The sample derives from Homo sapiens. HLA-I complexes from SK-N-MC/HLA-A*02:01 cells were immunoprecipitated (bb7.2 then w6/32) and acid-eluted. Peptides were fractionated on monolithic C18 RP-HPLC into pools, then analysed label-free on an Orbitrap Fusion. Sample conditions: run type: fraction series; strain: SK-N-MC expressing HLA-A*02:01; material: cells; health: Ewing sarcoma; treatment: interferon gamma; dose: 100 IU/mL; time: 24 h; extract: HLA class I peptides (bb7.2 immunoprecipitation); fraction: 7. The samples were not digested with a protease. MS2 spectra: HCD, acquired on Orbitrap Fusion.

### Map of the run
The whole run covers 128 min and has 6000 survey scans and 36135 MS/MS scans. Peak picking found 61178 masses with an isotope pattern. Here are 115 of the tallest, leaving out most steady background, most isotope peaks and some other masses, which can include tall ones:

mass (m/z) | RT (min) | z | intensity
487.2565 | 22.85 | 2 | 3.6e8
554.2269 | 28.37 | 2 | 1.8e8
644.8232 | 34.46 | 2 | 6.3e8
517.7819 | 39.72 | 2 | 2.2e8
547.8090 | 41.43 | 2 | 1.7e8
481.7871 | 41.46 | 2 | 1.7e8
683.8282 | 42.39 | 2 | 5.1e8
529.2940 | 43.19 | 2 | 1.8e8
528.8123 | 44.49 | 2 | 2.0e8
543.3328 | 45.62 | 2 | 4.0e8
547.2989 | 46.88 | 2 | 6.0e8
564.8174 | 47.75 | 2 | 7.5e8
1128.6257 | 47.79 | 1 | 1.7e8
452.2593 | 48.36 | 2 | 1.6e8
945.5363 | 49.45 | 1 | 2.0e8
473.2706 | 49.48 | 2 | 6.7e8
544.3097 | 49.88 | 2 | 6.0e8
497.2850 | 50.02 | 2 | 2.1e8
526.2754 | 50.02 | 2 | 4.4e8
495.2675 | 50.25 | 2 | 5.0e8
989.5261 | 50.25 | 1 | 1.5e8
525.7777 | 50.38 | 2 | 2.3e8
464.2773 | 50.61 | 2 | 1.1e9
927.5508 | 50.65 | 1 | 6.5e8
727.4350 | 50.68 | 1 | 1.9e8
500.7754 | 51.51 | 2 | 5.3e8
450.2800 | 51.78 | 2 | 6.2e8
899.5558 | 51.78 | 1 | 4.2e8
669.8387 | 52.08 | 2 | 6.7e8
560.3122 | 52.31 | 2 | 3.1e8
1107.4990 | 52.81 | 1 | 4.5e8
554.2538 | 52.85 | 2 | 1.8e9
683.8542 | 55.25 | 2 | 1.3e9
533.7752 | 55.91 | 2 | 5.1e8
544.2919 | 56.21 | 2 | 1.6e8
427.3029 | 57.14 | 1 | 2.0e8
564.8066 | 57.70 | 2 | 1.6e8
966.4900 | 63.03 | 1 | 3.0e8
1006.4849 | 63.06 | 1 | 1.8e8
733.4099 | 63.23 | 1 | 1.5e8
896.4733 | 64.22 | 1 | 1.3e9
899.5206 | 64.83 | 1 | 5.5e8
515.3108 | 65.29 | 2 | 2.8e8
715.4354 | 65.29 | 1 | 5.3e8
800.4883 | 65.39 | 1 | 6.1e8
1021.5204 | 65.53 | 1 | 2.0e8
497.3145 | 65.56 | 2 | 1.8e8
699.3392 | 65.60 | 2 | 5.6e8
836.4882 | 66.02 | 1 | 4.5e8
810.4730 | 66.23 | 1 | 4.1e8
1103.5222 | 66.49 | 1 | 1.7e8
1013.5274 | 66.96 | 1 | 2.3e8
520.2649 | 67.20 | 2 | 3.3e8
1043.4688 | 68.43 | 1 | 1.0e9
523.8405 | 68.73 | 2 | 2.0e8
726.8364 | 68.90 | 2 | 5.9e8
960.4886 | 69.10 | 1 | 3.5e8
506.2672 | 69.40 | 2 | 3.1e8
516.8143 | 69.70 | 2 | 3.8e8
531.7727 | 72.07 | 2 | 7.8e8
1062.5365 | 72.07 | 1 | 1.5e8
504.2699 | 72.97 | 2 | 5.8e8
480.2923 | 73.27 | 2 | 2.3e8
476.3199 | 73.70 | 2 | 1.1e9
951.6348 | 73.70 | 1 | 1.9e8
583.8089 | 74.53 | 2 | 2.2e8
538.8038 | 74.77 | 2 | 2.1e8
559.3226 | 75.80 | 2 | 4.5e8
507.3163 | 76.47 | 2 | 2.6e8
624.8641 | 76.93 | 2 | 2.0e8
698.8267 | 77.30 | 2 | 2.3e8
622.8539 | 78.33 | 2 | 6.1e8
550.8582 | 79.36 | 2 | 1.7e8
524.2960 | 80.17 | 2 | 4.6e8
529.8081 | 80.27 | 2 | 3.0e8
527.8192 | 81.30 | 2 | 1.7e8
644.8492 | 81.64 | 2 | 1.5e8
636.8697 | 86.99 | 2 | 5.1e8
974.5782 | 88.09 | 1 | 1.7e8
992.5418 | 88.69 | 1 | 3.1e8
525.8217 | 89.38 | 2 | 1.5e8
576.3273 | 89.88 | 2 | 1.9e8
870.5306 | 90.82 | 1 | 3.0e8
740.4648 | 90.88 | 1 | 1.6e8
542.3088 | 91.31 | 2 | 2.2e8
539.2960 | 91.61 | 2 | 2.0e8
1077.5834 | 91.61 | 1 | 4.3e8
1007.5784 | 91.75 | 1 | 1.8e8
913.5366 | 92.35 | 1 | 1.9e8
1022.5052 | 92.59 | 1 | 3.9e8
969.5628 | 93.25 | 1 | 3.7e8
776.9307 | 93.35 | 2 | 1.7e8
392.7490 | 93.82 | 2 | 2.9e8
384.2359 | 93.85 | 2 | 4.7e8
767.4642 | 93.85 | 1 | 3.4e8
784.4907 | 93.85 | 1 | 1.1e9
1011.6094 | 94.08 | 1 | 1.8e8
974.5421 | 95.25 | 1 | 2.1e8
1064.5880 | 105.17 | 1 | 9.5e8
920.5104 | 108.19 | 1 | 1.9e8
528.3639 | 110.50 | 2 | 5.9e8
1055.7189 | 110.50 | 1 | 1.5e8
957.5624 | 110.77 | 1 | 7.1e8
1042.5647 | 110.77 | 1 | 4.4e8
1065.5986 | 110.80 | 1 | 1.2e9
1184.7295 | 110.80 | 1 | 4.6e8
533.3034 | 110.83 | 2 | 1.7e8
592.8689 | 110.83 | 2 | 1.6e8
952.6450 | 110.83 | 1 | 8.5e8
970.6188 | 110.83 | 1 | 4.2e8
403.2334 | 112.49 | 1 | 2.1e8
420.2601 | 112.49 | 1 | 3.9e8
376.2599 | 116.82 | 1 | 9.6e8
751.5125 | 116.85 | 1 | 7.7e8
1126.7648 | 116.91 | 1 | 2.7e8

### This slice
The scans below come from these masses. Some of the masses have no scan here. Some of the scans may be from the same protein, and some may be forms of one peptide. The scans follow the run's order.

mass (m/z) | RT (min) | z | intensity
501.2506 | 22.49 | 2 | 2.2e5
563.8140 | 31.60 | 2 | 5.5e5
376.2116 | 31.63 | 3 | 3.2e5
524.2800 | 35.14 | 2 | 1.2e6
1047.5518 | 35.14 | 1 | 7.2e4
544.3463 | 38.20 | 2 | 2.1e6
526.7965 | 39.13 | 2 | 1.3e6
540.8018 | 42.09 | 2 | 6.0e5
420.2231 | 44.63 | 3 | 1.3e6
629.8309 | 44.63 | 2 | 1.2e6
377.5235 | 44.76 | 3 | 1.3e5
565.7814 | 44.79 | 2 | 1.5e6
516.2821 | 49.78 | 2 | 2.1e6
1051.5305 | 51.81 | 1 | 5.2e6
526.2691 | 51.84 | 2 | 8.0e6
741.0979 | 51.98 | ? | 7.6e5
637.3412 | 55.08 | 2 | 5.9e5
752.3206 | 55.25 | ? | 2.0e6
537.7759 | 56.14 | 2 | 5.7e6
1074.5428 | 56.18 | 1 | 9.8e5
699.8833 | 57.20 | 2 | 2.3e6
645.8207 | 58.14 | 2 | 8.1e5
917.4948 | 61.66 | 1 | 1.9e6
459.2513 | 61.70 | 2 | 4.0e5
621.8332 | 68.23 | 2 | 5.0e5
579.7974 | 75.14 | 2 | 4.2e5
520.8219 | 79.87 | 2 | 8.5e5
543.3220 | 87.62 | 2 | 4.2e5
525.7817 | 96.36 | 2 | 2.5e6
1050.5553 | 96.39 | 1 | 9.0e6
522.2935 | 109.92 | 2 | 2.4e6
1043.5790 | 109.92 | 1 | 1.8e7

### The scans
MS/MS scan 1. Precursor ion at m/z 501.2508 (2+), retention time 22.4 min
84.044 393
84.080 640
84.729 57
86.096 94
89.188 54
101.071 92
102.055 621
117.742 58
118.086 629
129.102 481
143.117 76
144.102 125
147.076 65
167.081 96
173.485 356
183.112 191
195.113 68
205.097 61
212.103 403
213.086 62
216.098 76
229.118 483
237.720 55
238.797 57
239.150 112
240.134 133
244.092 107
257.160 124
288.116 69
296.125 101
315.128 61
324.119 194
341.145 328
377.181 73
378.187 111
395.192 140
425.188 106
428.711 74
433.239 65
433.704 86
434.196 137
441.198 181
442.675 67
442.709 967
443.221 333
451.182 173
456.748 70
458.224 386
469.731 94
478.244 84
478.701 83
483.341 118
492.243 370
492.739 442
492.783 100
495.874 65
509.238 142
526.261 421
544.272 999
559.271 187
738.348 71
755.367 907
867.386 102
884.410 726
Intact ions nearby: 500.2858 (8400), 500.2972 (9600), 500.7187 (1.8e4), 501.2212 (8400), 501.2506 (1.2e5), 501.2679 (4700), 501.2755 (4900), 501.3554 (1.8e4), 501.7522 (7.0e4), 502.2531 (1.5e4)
Putative peptide: KQGETPNEV
ID confidence: confident, 98%
Lower-ranked matches: none
Protein: LON peptidase N-terminal domain and RING finger protein 1 (LONRF1, Q17RB8)
Fragment assignments: [(544.272, "b5"), (442.709, "b8^2"), (755.367, "b7"), (884.410, "b8"), (84.080, "imm K-NH3"), (118.086, "y1"), (102.055, "imm E"), (229.118, "y2-H2O"), (492.739, "precursor-NH3^2"), (526.261, "b5-H2O"), (212.103, "internal PN"), (84.044, "imm E-H2O"), (458.224, "y4"), (492.243, "precursor-H2O^2"), (443.221, "b4"), (341.145, "internal PNE"), (559.271, "y5"), (441.198, "y4-NH3"), (434.196, "b8-NH3^2"), (240.134, "b2-NH3"), (257.160, "b2"), (239.150, "b2-H2O"), (378.187, "b7^2"), (244.092, "internal NE"), (867.386, "b8-NH3"), (101.071, "imm Q"), (433.704, "b8-H2O^2"), (216.098, "internal NE-CO"), (738.348, "b7-NH3"), (288.116, "internal GET"), (315.128, "internal QGE")]

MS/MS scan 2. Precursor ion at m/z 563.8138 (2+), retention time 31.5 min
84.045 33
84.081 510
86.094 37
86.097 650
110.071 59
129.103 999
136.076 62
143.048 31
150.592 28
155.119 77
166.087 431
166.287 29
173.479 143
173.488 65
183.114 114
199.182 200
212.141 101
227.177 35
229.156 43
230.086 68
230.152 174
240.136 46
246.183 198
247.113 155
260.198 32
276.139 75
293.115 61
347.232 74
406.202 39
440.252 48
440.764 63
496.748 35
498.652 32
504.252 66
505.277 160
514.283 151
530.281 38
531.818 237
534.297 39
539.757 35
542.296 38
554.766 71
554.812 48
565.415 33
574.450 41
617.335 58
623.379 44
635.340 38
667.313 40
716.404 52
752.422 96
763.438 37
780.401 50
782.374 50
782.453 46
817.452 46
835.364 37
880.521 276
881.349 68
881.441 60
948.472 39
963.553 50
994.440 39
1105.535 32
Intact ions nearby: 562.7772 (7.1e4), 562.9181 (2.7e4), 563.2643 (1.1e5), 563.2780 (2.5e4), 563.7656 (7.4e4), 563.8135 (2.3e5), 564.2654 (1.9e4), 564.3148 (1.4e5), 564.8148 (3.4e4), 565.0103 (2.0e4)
Putative peptide: VM[Oxidation]KEYLTKV
ID confidence: confident, 99%
Lower-ranked matches: none
Protein: Clathrin heavy chain 1 (CLTC, Q00610)
Fragment assignments: [(86.097, "imm L/I"), (84.081, "imm K-NH3"), (880.521, "y7"), (531.818, "precursor-CH4SO^2"), (246.183, "y2"), (505.277, "b8^2"), (247.113, "b2"), (514.283, "y8^2"), (183.114, "b2-CH4SO"), (752.422, "y6"), (347.232, "y3"), (504.252, "b4"), (440.764, "y7^2"), (136.076, "imm Y"), (716.404, "b6-CH4SO"), (780.401, "b6"), (963.553, "y8-CH4SO"), (440.252, "b4-CH4SO"), (554.812, "precursor-H2O^2"), (817.452, "b7-CH4SO"), (623.379, "y5"), (229.156, "y2-NH3"), (667.313, "b5"), (406.202, "internal EYL"), (534.297, "internal KEYL"), (84.045, "imm E-H2O")]

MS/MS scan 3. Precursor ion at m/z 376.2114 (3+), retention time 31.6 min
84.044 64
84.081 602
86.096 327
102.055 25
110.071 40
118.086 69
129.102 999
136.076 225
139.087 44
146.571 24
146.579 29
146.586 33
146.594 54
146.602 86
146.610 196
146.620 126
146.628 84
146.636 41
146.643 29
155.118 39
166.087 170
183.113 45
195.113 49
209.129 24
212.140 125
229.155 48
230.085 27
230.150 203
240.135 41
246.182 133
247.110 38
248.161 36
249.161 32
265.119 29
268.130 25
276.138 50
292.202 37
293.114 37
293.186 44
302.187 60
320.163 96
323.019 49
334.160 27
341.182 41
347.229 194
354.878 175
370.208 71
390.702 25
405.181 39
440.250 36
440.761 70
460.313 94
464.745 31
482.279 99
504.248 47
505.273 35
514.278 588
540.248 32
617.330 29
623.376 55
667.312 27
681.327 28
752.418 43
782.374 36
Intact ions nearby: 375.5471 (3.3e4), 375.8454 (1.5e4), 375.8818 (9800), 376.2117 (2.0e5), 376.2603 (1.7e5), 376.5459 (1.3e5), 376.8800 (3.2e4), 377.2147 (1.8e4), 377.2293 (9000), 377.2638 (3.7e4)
The same neutral mass as scan 2, in a different charge state and at about the same time. Shared peaks include scan 2's b5, b8^2, y2, y3, y5, y6, y7^2 and y8^2.
Putative peptide: VM[Oxidation]KEYLTKV
ID confidence: confident, 99%
Lower-ranked matches: none
Protein: Clathrin heavy chain 1 (CLTC, Q00610)
Fragment assignments: [(84.081, "imm K-NH3"), (514.278, "y8^2"), (86.096, "imm L/I"), (136.076, "imm Y"), (347.229, "y3"), (354.878, "precursor-CH4SO^3"), (246.182, "y2"), (482.279, "y8-CH4SO^2"), (460.313, "y4"), (370.208, "precursor-H2O^3"), (440.761, "y7^2"), (118.086, "y1"), (84.044, "imm E-H2O"), (623.376, "y5"), (229.155, "y2-NH3"), (504.248, "b4"), (183.113, "b2-CH4SO"), (752.418, "y6"), (405.181, "internal M[Oxidation]KE"), (247.110, "b2"), (440.250, "b4-CH4SO"), (505.273, "b8^2"), (667.312, "b5"), (334.160, "b5^2"), (102.055, "imm E"), (390.702, "b6^2")]

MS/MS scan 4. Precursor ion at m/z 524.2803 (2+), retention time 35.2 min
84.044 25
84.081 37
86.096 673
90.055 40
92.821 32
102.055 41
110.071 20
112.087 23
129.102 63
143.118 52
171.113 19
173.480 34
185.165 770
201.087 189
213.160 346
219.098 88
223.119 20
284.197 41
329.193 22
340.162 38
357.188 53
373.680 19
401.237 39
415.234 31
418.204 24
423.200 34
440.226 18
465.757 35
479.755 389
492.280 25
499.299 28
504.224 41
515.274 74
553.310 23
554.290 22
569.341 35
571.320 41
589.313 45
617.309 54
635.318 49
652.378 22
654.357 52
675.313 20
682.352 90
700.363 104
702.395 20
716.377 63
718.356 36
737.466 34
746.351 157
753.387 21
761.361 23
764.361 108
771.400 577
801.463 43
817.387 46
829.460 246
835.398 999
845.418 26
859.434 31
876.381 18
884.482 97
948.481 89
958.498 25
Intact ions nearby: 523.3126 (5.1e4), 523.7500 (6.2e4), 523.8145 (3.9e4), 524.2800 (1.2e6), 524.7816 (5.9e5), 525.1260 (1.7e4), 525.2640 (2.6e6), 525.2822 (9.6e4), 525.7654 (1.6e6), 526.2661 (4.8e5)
Putative peptide: VIAERM[Oxidation]IEA
ID confidence: confident, 99%
Lower-ranked matches: none
Protein: Anoctamin-6 (ANO6, Q4KMQ2)
Fragment assignments: [(835.398, "y7"), (185.165, "a2"), (86.096, "imm L/I"), (771.400, "y7-CH4SO"), (479.755, "b8^2"), (213.160, "b2"), (829.460, "b7"), (201.087, "y2-H2O"), (746.351, "y6-H2O"), (764.361, "y6"), (700.363, "y6-CH4SO"), (884.482, "y8-CH4SO"), (948.481, "y8"), (219.098, "y2"), (515.274, "precursor-H2O^2"), (716.377, "b6"), (617.309, "y5-H2O"), (357.188, "internal AER"), (635.318, "y5"), (817.387, "y7-H2O"), (801.463, "a7"), (284.197, "b3"), (504.224, "internal AERM[Oxidation]"), (102.055, "imm E"), (571.320, "y5-CH4SO"), (90.055, "y1"), (569.341, "b5"), (415.234, "b7^2"), (492.280, "precursor-CH4SO^2"), (84.044, "imm E-H2O"), (958.498, "b8"), (418.204, "y7^2"), (112.087, "imm R-NH3"), (652.378, "b6-CH4SO"), (373.680, "y6-H2O^2")]

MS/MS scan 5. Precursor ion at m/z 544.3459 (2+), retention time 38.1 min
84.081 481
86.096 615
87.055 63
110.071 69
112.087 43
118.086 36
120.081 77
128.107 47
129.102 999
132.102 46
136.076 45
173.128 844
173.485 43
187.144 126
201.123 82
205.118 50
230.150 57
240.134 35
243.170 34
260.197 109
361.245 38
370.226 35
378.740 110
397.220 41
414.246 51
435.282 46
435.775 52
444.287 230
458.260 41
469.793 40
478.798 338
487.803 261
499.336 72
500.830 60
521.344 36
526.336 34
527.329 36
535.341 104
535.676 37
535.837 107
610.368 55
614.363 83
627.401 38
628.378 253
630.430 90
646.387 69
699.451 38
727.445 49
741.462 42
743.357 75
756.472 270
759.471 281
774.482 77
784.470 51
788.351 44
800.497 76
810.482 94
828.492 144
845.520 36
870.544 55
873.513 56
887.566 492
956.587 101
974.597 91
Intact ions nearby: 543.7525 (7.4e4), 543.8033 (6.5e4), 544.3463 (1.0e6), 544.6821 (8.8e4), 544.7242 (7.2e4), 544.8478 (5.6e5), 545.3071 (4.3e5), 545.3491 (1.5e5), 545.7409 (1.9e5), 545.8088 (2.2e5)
Putative peptide: SLKERLTKI
ID confidence: confident, 99%
Lower-ranked matches: none
Protein: LON peptidase N-terminal domain and RING finger protein 1 (LONRF1, Q17RB8)
Fragment assignments: [(173.128, "a2"), (86.096, "imm L/I"), (887.566, "y7"), (84.081, "imm K-NH3"), (478.798, "b8^2"), (759.471, "y6"), (444.287, "y7^2"), (828.492, "b7"), (260.197, "y2"), (535.837, "precursor-NH3^2"), (535.341, "precursor-H2O^2"), (956.587, "b8"), (810.482, "b7-H2O"), (630.430, "y5"), (614.363, "b5"), (201.123, "b2"), (800.497, "a7"), (499.336, "internal RLTK"), (500.830, "y8^2"), (230.150, "internal TK"), (870.544, "y7-NH3"), (435.775, "y7-NH3^2"), (414.246, "internal KER"), (727.445, "b6"), (435.282, "y7-H2O^2"), (132.102, "y1"), (112.087, "imm R-NH3"), (741.462, "y6-H2O"), (458.260, "b4"), (469.793, "b8-H2O^2"), (361.245, "y3"), (699.451, "a6"), (527.329, "internal LKER"), (243.170, "y2-NH3")]

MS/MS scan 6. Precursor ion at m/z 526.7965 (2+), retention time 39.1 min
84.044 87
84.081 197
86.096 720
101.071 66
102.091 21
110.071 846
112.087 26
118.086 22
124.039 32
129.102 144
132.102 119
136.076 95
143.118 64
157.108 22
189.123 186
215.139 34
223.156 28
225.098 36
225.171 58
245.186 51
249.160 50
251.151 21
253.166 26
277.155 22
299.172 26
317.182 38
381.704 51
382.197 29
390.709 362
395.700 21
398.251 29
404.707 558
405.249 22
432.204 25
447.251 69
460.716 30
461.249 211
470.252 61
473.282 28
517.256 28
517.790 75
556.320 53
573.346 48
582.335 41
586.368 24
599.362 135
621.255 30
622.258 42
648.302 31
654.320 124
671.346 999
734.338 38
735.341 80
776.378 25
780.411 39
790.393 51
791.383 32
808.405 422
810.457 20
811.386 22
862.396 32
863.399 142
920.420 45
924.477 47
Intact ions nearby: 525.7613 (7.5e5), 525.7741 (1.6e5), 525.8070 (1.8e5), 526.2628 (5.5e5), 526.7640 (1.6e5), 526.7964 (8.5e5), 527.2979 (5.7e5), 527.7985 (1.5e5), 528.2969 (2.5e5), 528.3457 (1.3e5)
Putative peptide: RLQTGDHIL
ID confidence: confident, 99%
Lower-ranked matches: none
Protein: InaD-like protein (PATJ, Q8NI35)
Fragment assignments: [(671.346, "b6"), (110.071, "imm H"), (86.096, "imm L/I"), (404.707, "b7^2"), (808.405, "b7"), (461.249, "b8^2"), (654.320, "b6-NH3"), (132.102, "y1"), (84.044, "imm Q-NH3"), (517.790, "precursor-H2O^2"), (101.071, "imm Q"), (556.320, "b5"), (790.393, "b7-H2O"), (245.186, "y2"), (780.411, "a7"), (791.383, "b7-NH3"), (398.251, "b3"), (223.156, "internal HI-CO"), (112.087, "imm R-NH3"), (253.166, "b2-NH3"), (251.151, "internal HI"), (395.700, "b7-H2O^2")]

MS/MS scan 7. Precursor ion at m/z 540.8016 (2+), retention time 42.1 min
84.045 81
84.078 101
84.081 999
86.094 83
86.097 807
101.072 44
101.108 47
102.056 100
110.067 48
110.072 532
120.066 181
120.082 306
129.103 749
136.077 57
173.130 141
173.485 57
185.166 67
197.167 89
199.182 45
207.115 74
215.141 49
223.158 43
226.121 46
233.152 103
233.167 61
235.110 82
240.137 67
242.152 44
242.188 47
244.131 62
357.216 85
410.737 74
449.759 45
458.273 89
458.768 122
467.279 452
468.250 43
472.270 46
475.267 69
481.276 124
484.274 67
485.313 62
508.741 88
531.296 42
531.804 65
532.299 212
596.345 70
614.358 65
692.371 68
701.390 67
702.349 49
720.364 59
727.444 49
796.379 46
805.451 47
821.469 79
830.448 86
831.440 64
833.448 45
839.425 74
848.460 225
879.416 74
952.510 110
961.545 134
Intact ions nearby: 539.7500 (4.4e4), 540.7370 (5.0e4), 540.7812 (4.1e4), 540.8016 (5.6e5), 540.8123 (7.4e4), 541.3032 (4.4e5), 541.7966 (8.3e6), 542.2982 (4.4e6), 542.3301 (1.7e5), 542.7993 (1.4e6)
Putative peptide: KLDKESFLT
ID confidence: confident, 99%
Lower-ranked matches: none
Protein: Transcriptional coactivator YAP1 (YAP1, P46937)
Fragment assignments: [(84.081, "imm K-NH3"), (86.097, "imm L/I"), (120.082, "imm F"), (848.460, "b7"), (120.066, "y1"), (961.545, "b8"), (481.276, "b8^2"), (952.510, "y8"), (233.152, "y2"), (102.056, "y1-H2O"), (830.448, "b7-H2O"), (357.216, "b3"), (84.045, "imm E-H2O"), (839.425, "y7"), (596.345, "b5-H2O"), (701.390, "b6"), (531.804, "precursor-H2O^2"), (614.358, "b5"), (831.440, "b7-NH3"), (485.313, "b4"), (215.141, "y2-H2O"), (101.108, "a1"), (242.188, "b2"), (472.270, "b8-H2O^2")]

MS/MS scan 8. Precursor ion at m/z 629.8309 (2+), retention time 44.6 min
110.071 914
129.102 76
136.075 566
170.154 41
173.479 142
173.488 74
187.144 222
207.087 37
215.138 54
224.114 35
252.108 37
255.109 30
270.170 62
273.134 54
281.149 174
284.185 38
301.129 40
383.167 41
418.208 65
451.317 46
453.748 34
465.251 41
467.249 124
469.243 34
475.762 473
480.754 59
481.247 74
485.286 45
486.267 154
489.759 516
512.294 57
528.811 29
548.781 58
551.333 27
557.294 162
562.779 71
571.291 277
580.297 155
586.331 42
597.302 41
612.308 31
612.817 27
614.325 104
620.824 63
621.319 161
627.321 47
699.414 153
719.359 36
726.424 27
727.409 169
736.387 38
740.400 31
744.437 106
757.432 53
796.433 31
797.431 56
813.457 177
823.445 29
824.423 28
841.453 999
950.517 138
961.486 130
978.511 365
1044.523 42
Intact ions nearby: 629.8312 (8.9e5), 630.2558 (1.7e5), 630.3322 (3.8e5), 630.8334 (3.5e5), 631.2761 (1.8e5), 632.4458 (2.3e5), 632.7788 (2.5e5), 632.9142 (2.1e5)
Putative peptide: TLDRQLNHYV
ID confidence: confident, 99%
Lower-ranked matches: none
Protein: E3 SUMO-protein ligase NSE2 (NSMCE2, Q96MF7)
Fragment assignments: [(841.453, "b7"), (110.071, "imm H"), (136.075, "imm Y"), (489.759, "b8^2"), (978.511, "b8"), (571.291, "b9^2"), (187.144, "a2"), (813.457, "a7"), (281.149, "y2"), (727.409, "b6"), (621.319, "precursor-NH3^2"), (486.267, "b4"), (699.414, "a6"), (950.517, "a8"), (961.486, "b8-NH3"), (614.325, "b5"), (481.247, "b8-NH3^2"), (562.779, "b9-NH3^2"), (418.208, "y3"), (620.824, "precursor-H2O^2"), (480.754, "b8-H2O^2"), (512.294, "internal RQLN"), (273.134, "internal HY-CO"), (215.138, "b2"), (586.331, "a5"), (1044.523, "y8"), (465.251, "y7^2"), (597.302, "b5-NH3"), (301.129, "internal HY"), (252.108, "internal NH"), (224.114, "internal NH-CO"), (469.243, "b4-NH3"), (823.445, "b7-H2O"), (824.423, "b7-NH3")]

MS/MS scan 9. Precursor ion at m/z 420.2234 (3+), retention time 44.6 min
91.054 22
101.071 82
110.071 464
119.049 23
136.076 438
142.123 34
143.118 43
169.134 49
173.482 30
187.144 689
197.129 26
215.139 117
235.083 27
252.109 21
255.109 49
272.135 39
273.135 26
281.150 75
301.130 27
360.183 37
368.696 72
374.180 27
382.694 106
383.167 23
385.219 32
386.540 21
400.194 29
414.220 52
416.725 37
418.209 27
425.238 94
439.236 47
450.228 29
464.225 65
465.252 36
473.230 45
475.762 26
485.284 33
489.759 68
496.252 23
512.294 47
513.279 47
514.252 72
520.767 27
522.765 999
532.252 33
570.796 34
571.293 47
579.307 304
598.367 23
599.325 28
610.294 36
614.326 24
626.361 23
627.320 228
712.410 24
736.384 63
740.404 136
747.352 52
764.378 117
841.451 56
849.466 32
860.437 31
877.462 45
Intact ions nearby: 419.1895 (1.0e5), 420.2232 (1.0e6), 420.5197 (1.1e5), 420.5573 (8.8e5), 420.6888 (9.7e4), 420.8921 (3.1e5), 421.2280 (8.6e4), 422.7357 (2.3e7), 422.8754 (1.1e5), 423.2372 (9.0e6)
Same neutral mass as scan 8, in a different charge state and at about the same time. The peaks in common include that scan's b2, b5, b7, b8^2, b9^2, y2, y3 and y7^2.
Putative peptide: TLDRQLNHYV
ID confidence: confident, 99%
Lower-ranked matches: none
Protein: E3 SUMO-protein ligase NSE2 (NSMCE2, Q96MF7)
Fragment assignments: [(522.765, "y8^2"), (187.144, "a2"), (110.071, "imm H"), (136.076, "imm Y"), (579.307, "y9^2"), (215.139, "b2"), (101.071, "imm Q"), (281.150, "y2"), (514.252, "y8-NH3^2"), (489.759, "b8^2"), (841.451, "b7"), (414.220, "precursor-H2O^3"), (571.293, "b9^2"), (513.279, "internal LDRQ"), (512.294, "internal RQLN"), (272.135, "internal DR"), (465.252, "y7^2"), (570.796, "y9-NH3^2"), (532.252, "y4"), (385.219, "internal LDR"), (400.194, "internal DRQ"), (418.209, "y3"), (301.130, "internal HY"), (273.135, "internal HY-CO"), (197.129, "b2-H2O"), (614.326, "b5"), (252.109, "internal NH"), (386.540, "y9^3")]

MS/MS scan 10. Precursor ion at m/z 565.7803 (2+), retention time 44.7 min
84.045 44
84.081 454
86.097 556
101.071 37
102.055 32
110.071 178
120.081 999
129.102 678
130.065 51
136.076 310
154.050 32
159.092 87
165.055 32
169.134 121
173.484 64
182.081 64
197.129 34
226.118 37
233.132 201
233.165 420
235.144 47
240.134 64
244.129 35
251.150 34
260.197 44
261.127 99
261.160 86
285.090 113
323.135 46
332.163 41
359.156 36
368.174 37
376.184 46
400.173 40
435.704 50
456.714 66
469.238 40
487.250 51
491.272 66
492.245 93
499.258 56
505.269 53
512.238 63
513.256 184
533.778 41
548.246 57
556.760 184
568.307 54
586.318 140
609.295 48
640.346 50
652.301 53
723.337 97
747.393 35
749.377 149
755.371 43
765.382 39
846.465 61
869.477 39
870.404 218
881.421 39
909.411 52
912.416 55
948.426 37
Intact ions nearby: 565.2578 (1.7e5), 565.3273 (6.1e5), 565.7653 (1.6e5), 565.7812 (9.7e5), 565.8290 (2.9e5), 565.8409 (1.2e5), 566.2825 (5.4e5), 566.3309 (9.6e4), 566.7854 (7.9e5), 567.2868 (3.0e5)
Putative peptide: FLDDKKVYC
ID confidence: probable, 95%
Lower-ranked matches: none
Protein: Histone-lysine N-methyltransferase 2A (KMT2A, Q03164)
Fragment assignments: [(120.081, "imm F"), (86.097, "imm L/I"), (84.081, "imm K-NH3"), (233.165, "a2"), (136.076, "imm Y"), (870.404, "y7"), (285.090, "y2"), (492.245, "y8^2"), (261.160, "b2"), (846.465, "b7"), (505.269, "b8^2"), (487.250, "internal DDKK"), (640.346, "y5"), (435.704, "y7^2"), (376.184, "b3"), (755.371, "y6"), (359.156, "internal DDK"), (747.393, "b6"), (244.129, "internal DK")]

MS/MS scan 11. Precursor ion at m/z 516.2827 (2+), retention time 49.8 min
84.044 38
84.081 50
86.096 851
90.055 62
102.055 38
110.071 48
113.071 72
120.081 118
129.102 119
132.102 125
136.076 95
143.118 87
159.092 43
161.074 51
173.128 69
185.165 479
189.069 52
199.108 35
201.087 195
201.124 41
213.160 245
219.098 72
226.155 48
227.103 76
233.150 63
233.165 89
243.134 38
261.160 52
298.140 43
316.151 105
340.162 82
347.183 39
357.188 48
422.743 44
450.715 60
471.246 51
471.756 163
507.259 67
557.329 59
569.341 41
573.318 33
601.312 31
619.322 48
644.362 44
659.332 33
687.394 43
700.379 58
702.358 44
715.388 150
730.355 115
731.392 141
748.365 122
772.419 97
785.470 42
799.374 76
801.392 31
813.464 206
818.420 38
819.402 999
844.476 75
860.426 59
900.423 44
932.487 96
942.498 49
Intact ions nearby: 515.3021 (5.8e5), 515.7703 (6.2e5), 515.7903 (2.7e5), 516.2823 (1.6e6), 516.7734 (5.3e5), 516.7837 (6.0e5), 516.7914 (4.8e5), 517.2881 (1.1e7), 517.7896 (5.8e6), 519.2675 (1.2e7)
Compared with scan 4, this peptide measures about 16.00 Da lighter. Shared peaks include scan 4's b2, b5, y1 and y2. Moved by the same mass, divided by the ion's charge: that scan's b6 to 700.379, b7 to 813.464, b8^2 to 471.756, y5 to 619.322, y6 to 748.365.
Putative peptide: VIAERMIEA
ID confidence: confident, 99%
Lower-ranked matches: none
Protein: Anoctamin-6 (ANO6, Q4KMQ2)
Fragment assignments: [(819.402, "y7"), (86.096, "imm L/I"), (185.165, "a2"), (213.160, "b2"), (813.464, "b7"), (201.087, "y2-H2O"), (471.756, "b8^2"), (748.365, "y6"), (730.355, "y6-H2O"), (932.487, "y8"), (219.098, "y2"), (90.055, "y1"), (700.379, "b6"), (619.322, "y5"), (357.188, "internal AER"), (785.470, "a7"), (569.341, "b5"), (84.044, "imm E-H2O"), (243.134, "internal IE"), (102.055, "imm E"), (601.312, "y5-H2O"), (801.392, "y7-H2O")]

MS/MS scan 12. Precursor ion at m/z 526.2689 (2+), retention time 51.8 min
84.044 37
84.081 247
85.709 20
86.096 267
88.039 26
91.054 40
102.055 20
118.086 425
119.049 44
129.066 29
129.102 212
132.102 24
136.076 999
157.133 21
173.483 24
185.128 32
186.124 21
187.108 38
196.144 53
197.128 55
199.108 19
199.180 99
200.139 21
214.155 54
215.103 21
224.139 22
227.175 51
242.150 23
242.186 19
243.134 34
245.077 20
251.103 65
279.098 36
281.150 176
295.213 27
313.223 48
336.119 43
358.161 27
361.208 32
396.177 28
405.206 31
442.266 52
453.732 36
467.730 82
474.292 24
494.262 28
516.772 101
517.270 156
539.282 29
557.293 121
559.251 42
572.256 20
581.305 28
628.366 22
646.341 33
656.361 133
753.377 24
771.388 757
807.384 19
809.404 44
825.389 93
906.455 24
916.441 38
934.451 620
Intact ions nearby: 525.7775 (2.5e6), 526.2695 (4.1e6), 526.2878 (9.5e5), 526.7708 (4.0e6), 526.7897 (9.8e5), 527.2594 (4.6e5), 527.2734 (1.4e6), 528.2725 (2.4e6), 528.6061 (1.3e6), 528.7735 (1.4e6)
Putative peptide: KALEDVDYV
ID confidence: confident, 99%
Lower-ranked matches: none
Protein: Serine/threonine-protein phosphatase 4 regulatory subunit 3A (PPP4R3A, Q6IN85)
Fragment assignments: [(136.076, "imm Y"), (771.388, "b7"), (934.451, "b8"), (118.086, "y1"), (86.096, "imm L/I"), (84.081, "imm K-NH3"), (281.150, "y2"), (656.361, "b6"), (557.293, "b5"), (467.730, "b8^2"), (251.103, "internal DY-CO"), (442.266, "b4"), (313.223, "b3"), (187.108, "internal DV-CO"), (916.441, "b8-H2O"), (84.044, "imm E-H2O"), (279.098, "internal DY"), (243.134, "internal LE"), (185.128, "internal AL"), (539.282, "b5-H2O"), (396.177, "y3"), (358.161, "internal LED"), (295.213, "b3-H2O"), (88.039, "imm D"), (906.455, "a8"), (753.377, "b7-H2O"), (628.366, "a6"), (157.133, "internal AL-CO"), (215.103, "internal DV"), (200.139, "b2"), (245.077, "internal ED"), (102.055, "imm E")]

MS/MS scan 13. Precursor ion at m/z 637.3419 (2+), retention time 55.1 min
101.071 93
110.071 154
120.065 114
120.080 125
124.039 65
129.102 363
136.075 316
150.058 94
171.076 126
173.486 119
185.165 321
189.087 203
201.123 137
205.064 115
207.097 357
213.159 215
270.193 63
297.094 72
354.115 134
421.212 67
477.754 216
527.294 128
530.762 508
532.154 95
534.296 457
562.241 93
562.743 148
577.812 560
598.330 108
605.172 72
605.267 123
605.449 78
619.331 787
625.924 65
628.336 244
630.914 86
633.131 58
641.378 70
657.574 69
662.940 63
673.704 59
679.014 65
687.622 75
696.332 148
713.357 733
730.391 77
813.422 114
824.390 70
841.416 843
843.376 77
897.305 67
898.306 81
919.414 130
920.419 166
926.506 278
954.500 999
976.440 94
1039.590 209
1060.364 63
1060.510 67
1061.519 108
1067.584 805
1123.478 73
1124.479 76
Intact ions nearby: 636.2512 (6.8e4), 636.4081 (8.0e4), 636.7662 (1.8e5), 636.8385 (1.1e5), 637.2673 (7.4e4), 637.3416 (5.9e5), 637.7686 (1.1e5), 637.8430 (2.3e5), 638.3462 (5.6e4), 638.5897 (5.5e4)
Putative peptide: RLQEADQLLST
ID confidence: confident, 99%
Lower-ranked matches: none
Protein: Golgin subfamily A member 5 (GOLGA5, Q8TBA6)
Fragment assignments: [(954.500, "b8"), (841.416, "b7"), (1067.584, "b9"), (713.357, "b6"), (577.812, "b10^2"), (534.296, "b9^2"), (207.097, "y2"), (926.506, "a8"), (628.336, "precursor-H2O^2"), (477.754, "b8^2"), (1039.590, "a9"), (189.087, "y2-H2O"), (696.332, "b6-NH3"), (201.123, "internal LS"), (527.294, "b4"), (120.065, "y1"), (813.422, "a7"), (598.330, "b5"), (101.071, "imm Q"), (824.390, "b7-NH3"), (421.212, "b7^2"), (270.193, "b2")]

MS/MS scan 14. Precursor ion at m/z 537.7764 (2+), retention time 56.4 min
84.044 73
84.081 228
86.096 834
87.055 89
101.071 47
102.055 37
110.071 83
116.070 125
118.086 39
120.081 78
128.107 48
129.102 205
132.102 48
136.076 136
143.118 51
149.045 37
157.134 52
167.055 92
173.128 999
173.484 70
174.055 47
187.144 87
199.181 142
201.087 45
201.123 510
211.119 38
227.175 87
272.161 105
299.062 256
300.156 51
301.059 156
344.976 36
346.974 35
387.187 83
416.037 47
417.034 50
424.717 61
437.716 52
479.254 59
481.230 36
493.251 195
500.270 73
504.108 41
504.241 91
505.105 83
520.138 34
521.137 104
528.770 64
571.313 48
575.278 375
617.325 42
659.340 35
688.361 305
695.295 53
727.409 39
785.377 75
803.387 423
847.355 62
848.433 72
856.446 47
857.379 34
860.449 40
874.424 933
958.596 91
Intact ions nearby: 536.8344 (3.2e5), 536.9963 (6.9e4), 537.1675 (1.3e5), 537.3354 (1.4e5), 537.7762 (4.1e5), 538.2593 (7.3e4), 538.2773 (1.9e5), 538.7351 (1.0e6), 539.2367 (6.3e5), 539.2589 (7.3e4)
Putative peptide: SLADIAREEA
ID confidence: confident, 99%
Lower-ranked matches: none
Protein: Proteasome subunit alpha type-3 (PSMA3, P25788)
Fragment assignments: [(173.128, "a2"), (874.424, "y8"), (86.096, "imm L/I"), (201.123, "b2"), (803.387, "y7"), (575.278, "y5"), (688.361, "y6"), (493.251, "b9^2"), (272.161, "b3"), (504.241, "y4"), (387.187, "b4"), (785.377, "y7-H2O"), (84.044, "imm E-H2O"), (500.270, "b5"), (528.770, "precursor-H2O^2"), (437.716, "y8^2"), (300.156, "internal LAD"), (571.313, "b6"), (856.446, "b8"), (201.087, "y2-H2O"), (727.409, "b7"), (102.055, "imm E")]

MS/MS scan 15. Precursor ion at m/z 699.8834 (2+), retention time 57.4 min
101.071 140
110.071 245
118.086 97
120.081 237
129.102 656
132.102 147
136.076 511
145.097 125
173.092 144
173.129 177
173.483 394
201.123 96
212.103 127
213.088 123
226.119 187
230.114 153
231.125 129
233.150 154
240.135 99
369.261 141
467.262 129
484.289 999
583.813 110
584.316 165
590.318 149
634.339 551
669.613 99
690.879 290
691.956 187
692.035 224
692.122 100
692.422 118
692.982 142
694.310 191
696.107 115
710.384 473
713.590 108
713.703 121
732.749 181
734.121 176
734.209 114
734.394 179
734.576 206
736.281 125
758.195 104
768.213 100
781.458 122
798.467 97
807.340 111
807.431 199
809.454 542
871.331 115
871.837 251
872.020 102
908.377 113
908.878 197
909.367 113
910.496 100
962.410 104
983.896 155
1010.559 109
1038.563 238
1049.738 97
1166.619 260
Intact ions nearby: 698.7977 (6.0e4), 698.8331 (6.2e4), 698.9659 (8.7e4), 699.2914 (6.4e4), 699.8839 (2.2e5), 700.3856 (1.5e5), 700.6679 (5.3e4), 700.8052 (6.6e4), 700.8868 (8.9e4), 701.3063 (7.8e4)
Putative peptide: RVLDPEVTQQTI
ID confidence: confident, 99%
Lower-ranked matches: none
Protein: Intraflagellar transport protein 20 homolog (IFT20, Q8IY31)
Fragment assignments: [(484.289, "b4"), (634.339, "b11^2"), (809.454, "b7"), (710.384, "b6"), (690.879, "precursor-H2O^2"), (1166.619, "b10"), (1038.563, "b9"), (233.150, "y2"), (590.318, "y5"), (132.102, "y1"), (369.261, "b3"), (101.071, "imm Q"), (467.262, "b4-NH3"), (781.458, "a7"), (583.813, "b10^2"), (1010.559, "a9"), (910.496, "b8")]

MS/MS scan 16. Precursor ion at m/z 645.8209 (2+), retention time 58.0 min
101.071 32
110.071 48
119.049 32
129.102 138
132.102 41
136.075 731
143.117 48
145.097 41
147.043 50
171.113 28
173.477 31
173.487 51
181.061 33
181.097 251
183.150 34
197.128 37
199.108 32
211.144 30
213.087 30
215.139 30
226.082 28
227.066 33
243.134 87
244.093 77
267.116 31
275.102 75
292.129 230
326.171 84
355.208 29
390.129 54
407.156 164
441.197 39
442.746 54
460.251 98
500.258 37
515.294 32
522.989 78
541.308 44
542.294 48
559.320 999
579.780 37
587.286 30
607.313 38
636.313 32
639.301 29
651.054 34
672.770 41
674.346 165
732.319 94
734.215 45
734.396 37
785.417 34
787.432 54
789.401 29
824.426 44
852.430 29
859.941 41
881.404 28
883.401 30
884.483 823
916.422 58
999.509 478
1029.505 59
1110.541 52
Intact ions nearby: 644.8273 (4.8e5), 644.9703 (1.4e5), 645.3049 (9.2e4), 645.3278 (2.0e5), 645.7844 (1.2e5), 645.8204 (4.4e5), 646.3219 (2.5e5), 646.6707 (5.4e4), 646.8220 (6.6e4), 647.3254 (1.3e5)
Putative peptide: YQDPLDPTRSV
ID confidence: confident, 99%
Lower-ranked matches: none
Protein: InaD-like protein (PATJ, Q8NI35)
Fragment assignments: [(559.320, "y5"), (884.483, "y8"), (136.075, "imm Y"), (999.509, "y9"), (181.097, "internal PT-H2O"), (292.129, "b2"), (674.346, "y6"), (407.156, "b3"), (732.319, "b6"), (326.171, "internal DPL"), (244.093, "internal QD"), (275.102, "b2-NH3"), (390.129, "b3-NH3"), (442.746, "y8^2"), (787.432, "y7"), (1110.541, "y10-NH3"), (542.294, "y5-NH3"), (541.308, "y5-H2O"), (441.197, "internal DPLD"), (500.258, "y9^2"), (183.150, "internal PL-CO"), (101.071, "imm Q"), (199.108, "internal PT"), (587.286, "b10^2"), (213.087, "internal DP"), (211.144, "internal PL"), (355.208, "internal PTR"), (171.113, "internal PT-CO")]

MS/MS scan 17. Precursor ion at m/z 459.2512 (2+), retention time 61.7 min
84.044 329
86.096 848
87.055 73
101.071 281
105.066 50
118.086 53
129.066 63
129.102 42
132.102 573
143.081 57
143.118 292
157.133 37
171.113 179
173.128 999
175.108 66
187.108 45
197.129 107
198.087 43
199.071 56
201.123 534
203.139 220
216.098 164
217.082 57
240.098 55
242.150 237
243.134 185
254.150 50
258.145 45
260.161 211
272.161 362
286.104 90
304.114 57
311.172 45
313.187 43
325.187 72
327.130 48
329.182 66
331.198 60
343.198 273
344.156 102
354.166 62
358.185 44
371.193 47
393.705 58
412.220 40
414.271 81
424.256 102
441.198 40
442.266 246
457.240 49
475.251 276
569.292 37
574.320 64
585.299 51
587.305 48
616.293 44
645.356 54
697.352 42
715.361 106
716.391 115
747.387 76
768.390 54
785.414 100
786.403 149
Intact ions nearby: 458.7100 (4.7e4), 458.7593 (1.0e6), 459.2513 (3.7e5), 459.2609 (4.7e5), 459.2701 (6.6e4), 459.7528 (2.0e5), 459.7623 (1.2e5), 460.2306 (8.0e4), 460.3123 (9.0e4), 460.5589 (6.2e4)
Putative peptide: AVSESIQAL
ID confidence: probable, 90%
Lower-ranked matches: none
Protein: Adenylyl cyclase-associated protein 1 (CAP1, Q01518)
Fragment assignments: [(86.096, "imm L/I"), (132.102, "y1"), (84.044, "imm E-H2O"), (143.118, "a2"), (101.071, "imm Q"), (203.139, "y2"), (171.113, "b2"), (786.403, "b8"), (715.361, "b7"), (286.104, "internal SES-H2O"), (747.387, "y7"), (329.182, "internal SIQ"), (331.198, "y3"), (304.114, "internal SES"), (768.390, "b8-H2O"), (587.305, "b6"), (258.145, "b3"), (311.172, "internal SIQ-H2O"), (313.187, "y3-H2O"), (697.352, "b7-H2O"), (569.292, "b6-H2O")]
Probably co-isolated: SLAAVSQQL, 2+, precursor 458.76. Ions: b2 201.123, y2 260.161, b3 272.161, b4 343.198, b5 442.266, y4 475.251, y5 574.320, y6 645.356, y7 716.391, b8 785.414

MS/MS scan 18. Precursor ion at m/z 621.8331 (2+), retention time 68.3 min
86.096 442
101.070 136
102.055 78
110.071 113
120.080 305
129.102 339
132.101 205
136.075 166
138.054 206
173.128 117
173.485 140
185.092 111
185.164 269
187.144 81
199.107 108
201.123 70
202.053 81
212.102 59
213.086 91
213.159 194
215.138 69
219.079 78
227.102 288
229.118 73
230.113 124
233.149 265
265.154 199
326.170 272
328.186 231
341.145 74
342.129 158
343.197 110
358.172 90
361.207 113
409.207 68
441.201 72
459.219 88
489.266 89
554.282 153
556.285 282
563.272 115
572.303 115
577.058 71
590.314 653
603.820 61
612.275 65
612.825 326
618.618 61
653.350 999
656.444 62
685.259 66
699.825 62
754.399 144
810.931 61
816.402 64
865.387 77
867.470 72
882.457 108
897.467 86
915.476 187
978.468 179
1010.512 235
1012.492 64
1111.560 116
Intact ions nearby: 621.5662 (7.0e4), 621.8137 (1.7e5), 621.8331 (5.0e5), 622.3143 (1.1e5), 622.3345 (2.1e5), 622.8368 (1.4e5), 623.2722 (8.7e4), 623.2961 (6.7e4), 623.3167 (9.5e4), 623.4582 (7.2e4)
Against scan 15, the neutral mass is about 156.10 Da lighter. Recurring here: scan 15's y1, y2 and y5. Moved by the same mass: scan 15's b3 to 213.159 (b2 here), b4 to 328.186 (b3 here), b6 to 554.282 (b5 here), b7 to 653.350 (b6 here), b8 to 754.399 (b7 here).
Putative peptide: VLDPEVTQQTI
ID confidence: confident, 99%
Lower-ranked matches: none
Protein: Intraflagellar transport protein 20 homolog (IFT20, Q8IY31)
Fragment assignments: [(653.350, "b6"), (590.314, "y5"), (86.096, "imm L/I"), (612.825, "precursor-H2O^2"), (227.102, "internal PE"), (326.170, "internal LDP"), (185.164, "a2"), (233.149, "y2"), (1010.512, "b9"), (328.186, "b3"), (132.101, "y1"), (213.159, "b2"), (915.476, "y8"), (342.129, "internal DPE"), (554.282, "b5"), (754.399, "b7"), (101.070, "imm Q"), (230.113, "internal TQ"), (173.128, "internal VT-CO"), (1111.560, "b10"), (572.303, "y5-H2O"), (361.207, "y3"), (185.092, "internal DP-CO"), (343.197, "y3-H2O"), (199.107, "internal PE-CO"), (882.457, "b8"), (213.086, "internal DP"), (358.172, "internal TQQ"), (489.266, "y4"), (459.219, "internal TQQT"), (897.467, "y8-H2O"), (102.055, "imm E"), (229.118, "internal LD"), (201.123, "internal VT"), (215.138, "y2-H2O"), (1012.492, "y9-H2O"), (212.102, "internal TQ-H2O")]

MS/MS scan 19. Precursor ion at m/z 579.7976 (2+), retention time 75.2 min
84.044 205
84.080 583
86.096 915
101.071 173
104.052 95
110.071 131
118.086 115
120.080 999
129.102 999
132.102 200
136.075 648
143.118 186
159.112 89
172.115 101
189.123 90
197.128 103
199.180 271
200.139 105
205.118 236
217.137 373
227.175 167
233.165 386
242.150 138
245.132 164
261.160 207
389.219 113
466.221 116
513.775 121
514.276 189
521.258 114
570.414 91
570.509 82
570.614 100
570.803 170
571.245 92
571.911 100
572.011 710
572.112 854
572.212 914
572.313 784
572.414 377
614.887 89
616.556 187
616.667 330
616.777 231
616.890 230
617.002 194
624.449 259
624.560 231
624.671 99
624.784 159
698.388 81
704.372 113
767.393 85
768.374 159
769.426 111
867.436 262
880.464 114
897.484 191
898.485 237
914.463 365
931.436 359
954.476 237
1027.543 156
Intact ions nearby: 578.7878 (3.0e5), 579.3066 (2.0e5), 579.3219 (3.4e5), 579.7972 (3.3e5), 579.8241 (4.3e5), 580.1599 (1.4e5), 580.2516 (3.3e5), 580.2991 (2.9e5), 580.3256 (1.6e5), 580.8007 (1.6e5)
Putative peptide: MLFKETGFSV
ID confidence: confident, 98%
Lower-ranked matches: none
Protein: Tyrosine-protein phosphatase non-receptor type 2 (PTPN2, P17706)
Fragment assignments: [(120.080, "imm F"), (86.096, "imm L/I"), (84.080, "imm K-NH3"), (217.137, "a2"), (914.463, "y8"), (954.476, "b8"), (205.118, "y2"), (84.044, "imm E-H2O"), (514.276, "y9^2"), (245.132, "b2"), (1027.543, "y9"), (118.086, "y1"), (521.258, "b9^2"), (104.052, "imm M"), (767.393, "y7")]
Probably co-isolated: FLQAKFYQL, 2+, precursor 579.32. Ions: y1 132.102, b2 261.160, b3 389.219, y5 698.388, y6 769.426, y7 897.484, b7 898.485

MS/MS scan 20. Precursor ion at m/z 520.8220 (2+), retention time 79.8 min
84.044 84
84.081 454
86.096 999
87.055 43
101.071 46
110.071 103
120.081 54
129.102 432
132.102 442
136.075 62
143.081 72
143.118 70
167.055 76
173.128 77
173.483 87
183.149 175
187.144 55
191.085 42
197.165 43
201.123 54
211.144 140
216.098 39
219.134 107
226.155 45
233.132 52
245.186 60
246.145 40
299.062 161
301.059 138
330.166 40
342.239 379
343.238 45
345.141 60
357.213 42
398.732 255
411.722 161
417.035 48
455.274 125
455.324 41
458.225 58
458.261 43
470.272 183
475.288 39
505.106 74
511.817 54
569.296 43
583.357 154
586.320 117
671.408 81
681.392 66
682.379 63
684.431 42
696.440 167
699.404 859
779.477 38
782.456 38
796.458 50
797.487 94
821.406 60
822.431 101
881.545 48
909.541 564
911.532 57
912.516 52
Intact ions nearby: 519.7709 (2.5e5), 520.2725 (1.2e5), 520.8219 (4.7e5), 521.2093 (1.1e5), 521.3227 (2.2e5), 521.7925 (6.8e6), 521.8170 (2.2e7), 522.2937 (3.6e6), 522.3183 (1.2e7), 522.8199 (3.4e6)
Putative peptide: KLTDQLPLI
ID confidence: confident, 99%
Lower-ranked matches: none
Protein: Clathrin heavy chain 1 (CLTC, Q00610) (or a close relative)
Fragment assignments: [(86.096, "imm L/I"), (699.404, "b6"), (909.541, "b8"), (84.081, "imm K-NH3"), (132.102, "y1"), (342.239, "y3"), (398.732, "b7^2"), (183.149, "internal LP-CO"), (211.144, "internal LP"), (455.274, "b8^2"), (586.320, "b5"), (84.044, "imm Q-NH3"), (671.408, "a6"), (681.392, "b6-H2O"), (682.379, "b6-NH3"), (245.186, "y2"), (345.141, "internal TDQ"), (458.225, "internal LTDQ"), (511.817, "precursor-H2O^2"), (796.458, "b7"), (881.545, "a8"), (101.071, "imm Q"), (343.238, "b3"), (569.296, "b5-NH3"), (458.261, "b4"), (455.324, "y4"), (330.166, "internal LTD")]
Probably co-isolated: RVVDLITNL, 2+, precursor 521.82. Ions: y2 246.145, b4 470.272, b5 583.357, b6 696.440, b7 797.487, b8 911.532

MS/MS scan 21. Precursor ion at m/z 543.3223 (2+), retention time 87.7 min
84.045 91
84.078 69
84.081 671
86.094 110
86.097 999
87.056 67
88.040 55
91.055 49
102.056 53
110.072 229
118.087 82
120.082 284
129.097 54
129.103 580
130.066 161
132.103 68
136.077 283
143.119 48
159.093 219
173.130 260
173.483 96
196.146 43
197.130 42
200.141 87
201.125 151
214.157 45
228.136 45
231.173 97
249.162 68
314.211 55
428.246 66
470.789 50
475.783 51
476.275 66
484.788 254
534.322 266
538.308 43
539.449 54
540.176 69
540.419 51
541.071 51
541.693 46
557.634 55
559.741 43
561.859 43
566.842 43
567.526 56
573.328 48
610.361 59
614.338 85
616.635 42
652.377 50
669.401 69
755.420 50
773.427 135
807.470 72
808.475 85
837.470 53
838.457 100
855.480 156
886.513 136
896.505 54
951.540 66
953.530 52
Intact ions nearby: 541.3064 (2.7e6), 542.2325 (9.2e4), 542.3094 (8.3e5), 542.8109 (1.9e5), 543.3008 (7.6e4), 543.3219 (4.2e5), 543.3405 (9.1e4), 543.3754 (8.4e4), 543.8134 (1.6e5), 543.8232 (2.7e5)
Putative peptide: none found

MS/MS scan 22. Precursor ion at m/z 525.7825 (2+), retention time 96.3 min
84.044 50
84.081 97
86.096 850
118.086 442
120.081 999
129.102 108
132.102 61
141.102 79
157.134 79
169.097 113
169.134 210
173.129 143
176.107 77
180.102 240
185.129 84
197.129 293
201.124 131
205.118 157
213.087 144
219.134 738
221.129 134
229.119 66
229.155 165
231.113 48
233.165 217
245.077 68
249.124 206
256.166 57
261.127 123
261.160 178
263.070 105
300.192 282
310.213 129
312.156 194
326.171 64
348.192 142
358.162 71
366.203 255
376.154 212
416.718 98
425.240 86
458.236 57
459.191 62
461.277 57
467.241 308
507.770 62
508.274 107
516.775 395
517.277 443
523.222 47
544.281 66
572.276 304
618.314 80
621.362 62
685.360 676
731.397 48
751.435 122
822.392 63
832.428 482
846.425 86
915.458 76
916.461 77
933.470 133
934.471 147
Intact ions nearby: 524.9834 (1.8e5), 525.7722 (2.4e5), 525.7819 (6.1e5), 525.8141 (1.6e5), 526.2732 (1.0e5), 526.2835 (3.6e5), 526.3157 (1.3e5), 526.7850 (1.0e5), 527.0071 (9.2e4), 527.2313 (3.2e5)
Putative peptide: LM[Oxidation]DPVIFTV
ID confidence: confident, 99%
Lower-ranked matches: none
Protein: Adhesion G protein-coupled receptor L1 (ADGRL1, O94910)
Fragment assignments: [(120.081, "imm F"), (86.096, "imm L/I"), (219.134, "y2"), (685.360, "b6"), (832.428, "b7"), (517.277, "precursor-H2O^2 M+1"), (118.086, "y1"), (516.775, "precursor-H2O^2"), (572.276, "b5"), (197.129, "b2-CH4SO"), (366.203, "y3"), (233.165, "internal IF-CO"), (376.154, "b3"), (249.124, "internal FT"), (312.156, "b3-CH4SO"), (261.160, "internal IF"), (934.471, "b8 M+1"), (213.087, "internal DP"), (348.192, "y3-H2O"), (221.129, "internal FT-CO"), (933.470, "b8"), (201.124, "y2-H2O"), (310.213, "internal PVI"), (261.127, "b2"), (508.274, "b5-CH4SO"), (263.070, "internal M[Oxidation]D"), (425.240, "internal DPVI"), (916.461, "b8-H2O M+1"), (915.458, "b8-H2O"), (544.281, "a5"), (459.191, "internal M[Oxidation]DPV"), (621.362, "b6-CH4SO"), (461.277, "y4-H2O"), (231.113, "internal FT-H2O")]

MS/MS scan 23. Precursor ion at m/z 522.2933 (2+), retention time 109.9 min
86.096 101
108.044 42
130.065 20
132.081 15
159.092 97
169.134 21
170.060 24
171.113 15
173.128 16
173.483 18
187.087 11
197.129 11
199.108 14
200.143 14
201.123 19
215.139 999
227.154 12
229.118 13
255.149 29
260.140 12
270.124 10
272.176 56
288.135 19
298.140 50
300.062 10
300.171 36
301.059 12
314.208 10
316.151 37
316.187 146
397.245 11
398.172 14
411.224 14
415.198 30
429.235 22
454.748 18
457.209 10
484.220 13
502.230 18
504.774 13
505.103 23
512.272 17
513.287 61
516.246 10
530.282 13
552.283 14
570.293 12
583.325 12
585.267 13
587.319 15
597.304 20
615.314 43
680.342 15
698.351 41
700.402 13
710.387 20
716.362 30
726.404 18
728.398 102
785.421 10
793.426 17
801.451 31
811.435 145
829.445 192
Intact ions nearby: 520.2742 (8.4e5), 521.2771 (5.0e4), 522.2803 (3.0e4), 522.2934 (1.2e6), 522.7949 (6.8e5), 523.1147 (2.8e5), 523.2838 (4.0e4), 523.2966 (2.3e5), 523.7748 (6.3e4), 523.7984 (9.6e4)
Putative peptide: WLDSLLTPV
ID confidence: confident, 99%
Lower-ranked matches: none
Protein: Interferon regulatory factor 1 (IRF1, P10914)
Fragment assignments: [(215.139, "y2"), (829.445, "b7"), (316.187, "y3"), (811.435, "b7-H2O"), (728.398, "b6"), (86.096, "imm L/I"), (159.092, "imm W"), (513.287, "precursor-H2O^2"), (272.176, "a2"), (298.140, "internal LDS-H2O"), (615.314, "b5"), (316.151, "internal LDS"), (300.171, "b2"), (801.451, "a7"), (415.198, "b3"), (429.235, "internal LDSL"), (710.387, "b6-H2O"), (597.304, "b5-H2O"), (201.123, "internal SL"), (502.230, "b4"), (726.404, "y7-H2O"), (173.128, "internal SL-CO"), (171.113, "internal TP-CO"), (587.319, "a5"), (199.108, "internal TP"), (484.220, "b4-H2O"), (229.118, "internal LD"), (700.402, "a6"), (197.129, "y2-H2O"), (314.208, "internal SLL")]

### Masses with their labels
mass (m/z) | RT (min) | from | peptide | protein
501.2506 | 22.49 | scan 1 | KQGETPNEV | LONRF1
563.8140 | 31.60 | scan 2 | VM[Oxidation]KEYLTKV | CLTC
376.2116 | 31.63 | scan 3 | VM[Oxidation]KEYLTKV | CLTC
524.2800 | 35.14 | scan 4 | VIAERM[Oxidation]IEA | ANO6
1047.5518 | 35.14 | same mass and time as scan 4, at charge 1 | VIAERM[Oxidation]IEA | ANO6
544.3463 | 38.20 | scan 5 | SLKERLTKI | LONRF1
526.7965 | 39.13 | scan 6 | RLQTGDHIL | PATJ
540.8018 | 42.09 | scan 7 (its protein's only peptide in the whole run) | KLDKESFLT | YAP1 (rests on one peptide)
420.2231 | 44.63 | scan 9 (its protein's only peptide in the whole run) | TLDRQLNHYV | NSMCE2 (rests on one peptide)
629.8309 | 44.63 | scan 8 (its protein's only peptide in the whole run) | TLDRQLNHYV | NSMCE2 (rests on one peptide)
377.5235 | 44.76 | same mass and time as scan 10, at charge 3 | FLDDKKVYC | KMT2A
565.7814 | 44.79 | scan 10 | FLDDKKVYC | KMT2A
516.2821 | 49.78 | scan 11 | VIAERMIEA | ANO6
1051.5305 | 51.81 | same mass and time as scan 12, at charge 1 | KALEDVDYV | PPP4R3A
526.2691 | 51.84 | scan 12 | KALEDVDYV | PPP4R3A
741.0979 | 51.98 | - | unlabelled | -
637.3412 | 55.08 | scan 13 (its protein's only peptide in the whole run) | RLQEADQLLST | GOLGA5 (rests on one peptide)
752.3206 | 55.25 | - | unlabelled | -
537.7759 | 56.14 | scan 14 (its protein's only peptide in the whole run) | SLADIAREEA | PSMA3 (rests on one peptide)
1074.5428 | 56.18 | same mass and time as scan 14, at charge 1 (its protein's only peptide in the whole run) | SLADIAREEA | PSMA3 (rests on one peptide)
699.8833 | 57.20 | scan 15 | RVLDPEVTQQTI | IFT20
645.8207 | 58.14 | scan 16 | YQDPLDPTRSV | PATJ
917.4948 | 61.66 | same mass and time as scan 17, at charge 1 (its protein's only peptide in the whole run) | AVSESIQAL | CAP1 (rests on one peptide)
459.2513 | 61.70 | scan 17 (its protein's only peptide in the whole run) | AVSESIQAL | CAP1 (rests on one peptide)
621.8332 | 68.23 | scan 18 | VLDPEVTQQTI | IFT20
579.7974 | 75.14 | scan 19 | MLFKETGFSV | PTPN2
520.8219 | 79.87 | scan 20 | KLTDQLPLI | CLTC (or a close relative)
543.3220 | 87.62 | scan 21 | unlabelled | -
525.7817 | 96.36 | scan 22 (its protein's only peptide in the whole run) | LM[Oxidation]DPVIFTV | ADGRL1 (rests on one peptide)
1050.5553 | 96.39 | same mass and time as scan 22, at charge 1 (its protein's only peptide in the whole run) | LM[Oxidation]DPVIFTV | ADGRL1 (rests on one peptide)
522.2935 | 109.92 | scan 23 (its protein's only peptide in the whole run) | WLDSLLTPV | IRF1 (rests on one peptide)
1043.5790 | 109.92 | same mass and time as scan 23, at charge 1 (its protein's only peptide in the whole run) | WLDSLLTPV | IRF1 (rests on one peptide)

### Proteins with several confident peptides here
- Scans 1 and 5: 2 peptides of LON peptidase N-terminal domain and RING finger protein 1 (LONRF1, Q17RB8). These scans cover residues 449-457 and 752-760 of its 773 residues.
- Scans 2, 3 and 20: 2 peptides of Clathrin heavy chain 1 (CLTC, Q00610). These scans cover residues 767-775 and 1602-1610 of its 1675 residues. 1 of the peptides could also come from a close relative.
- Scans 6 and 16: 2 peptides of InaD-like protein (PATJ, Q8NI35). These scans cover residues 286-294 and 703-713 of its 1801 residues.
- Scans 15 and 18: 2 peptides of Intraflagellar transport protein 20 homolog (IFT20, Q8IY31). These scans cover residues 20-31 of its 132 residues.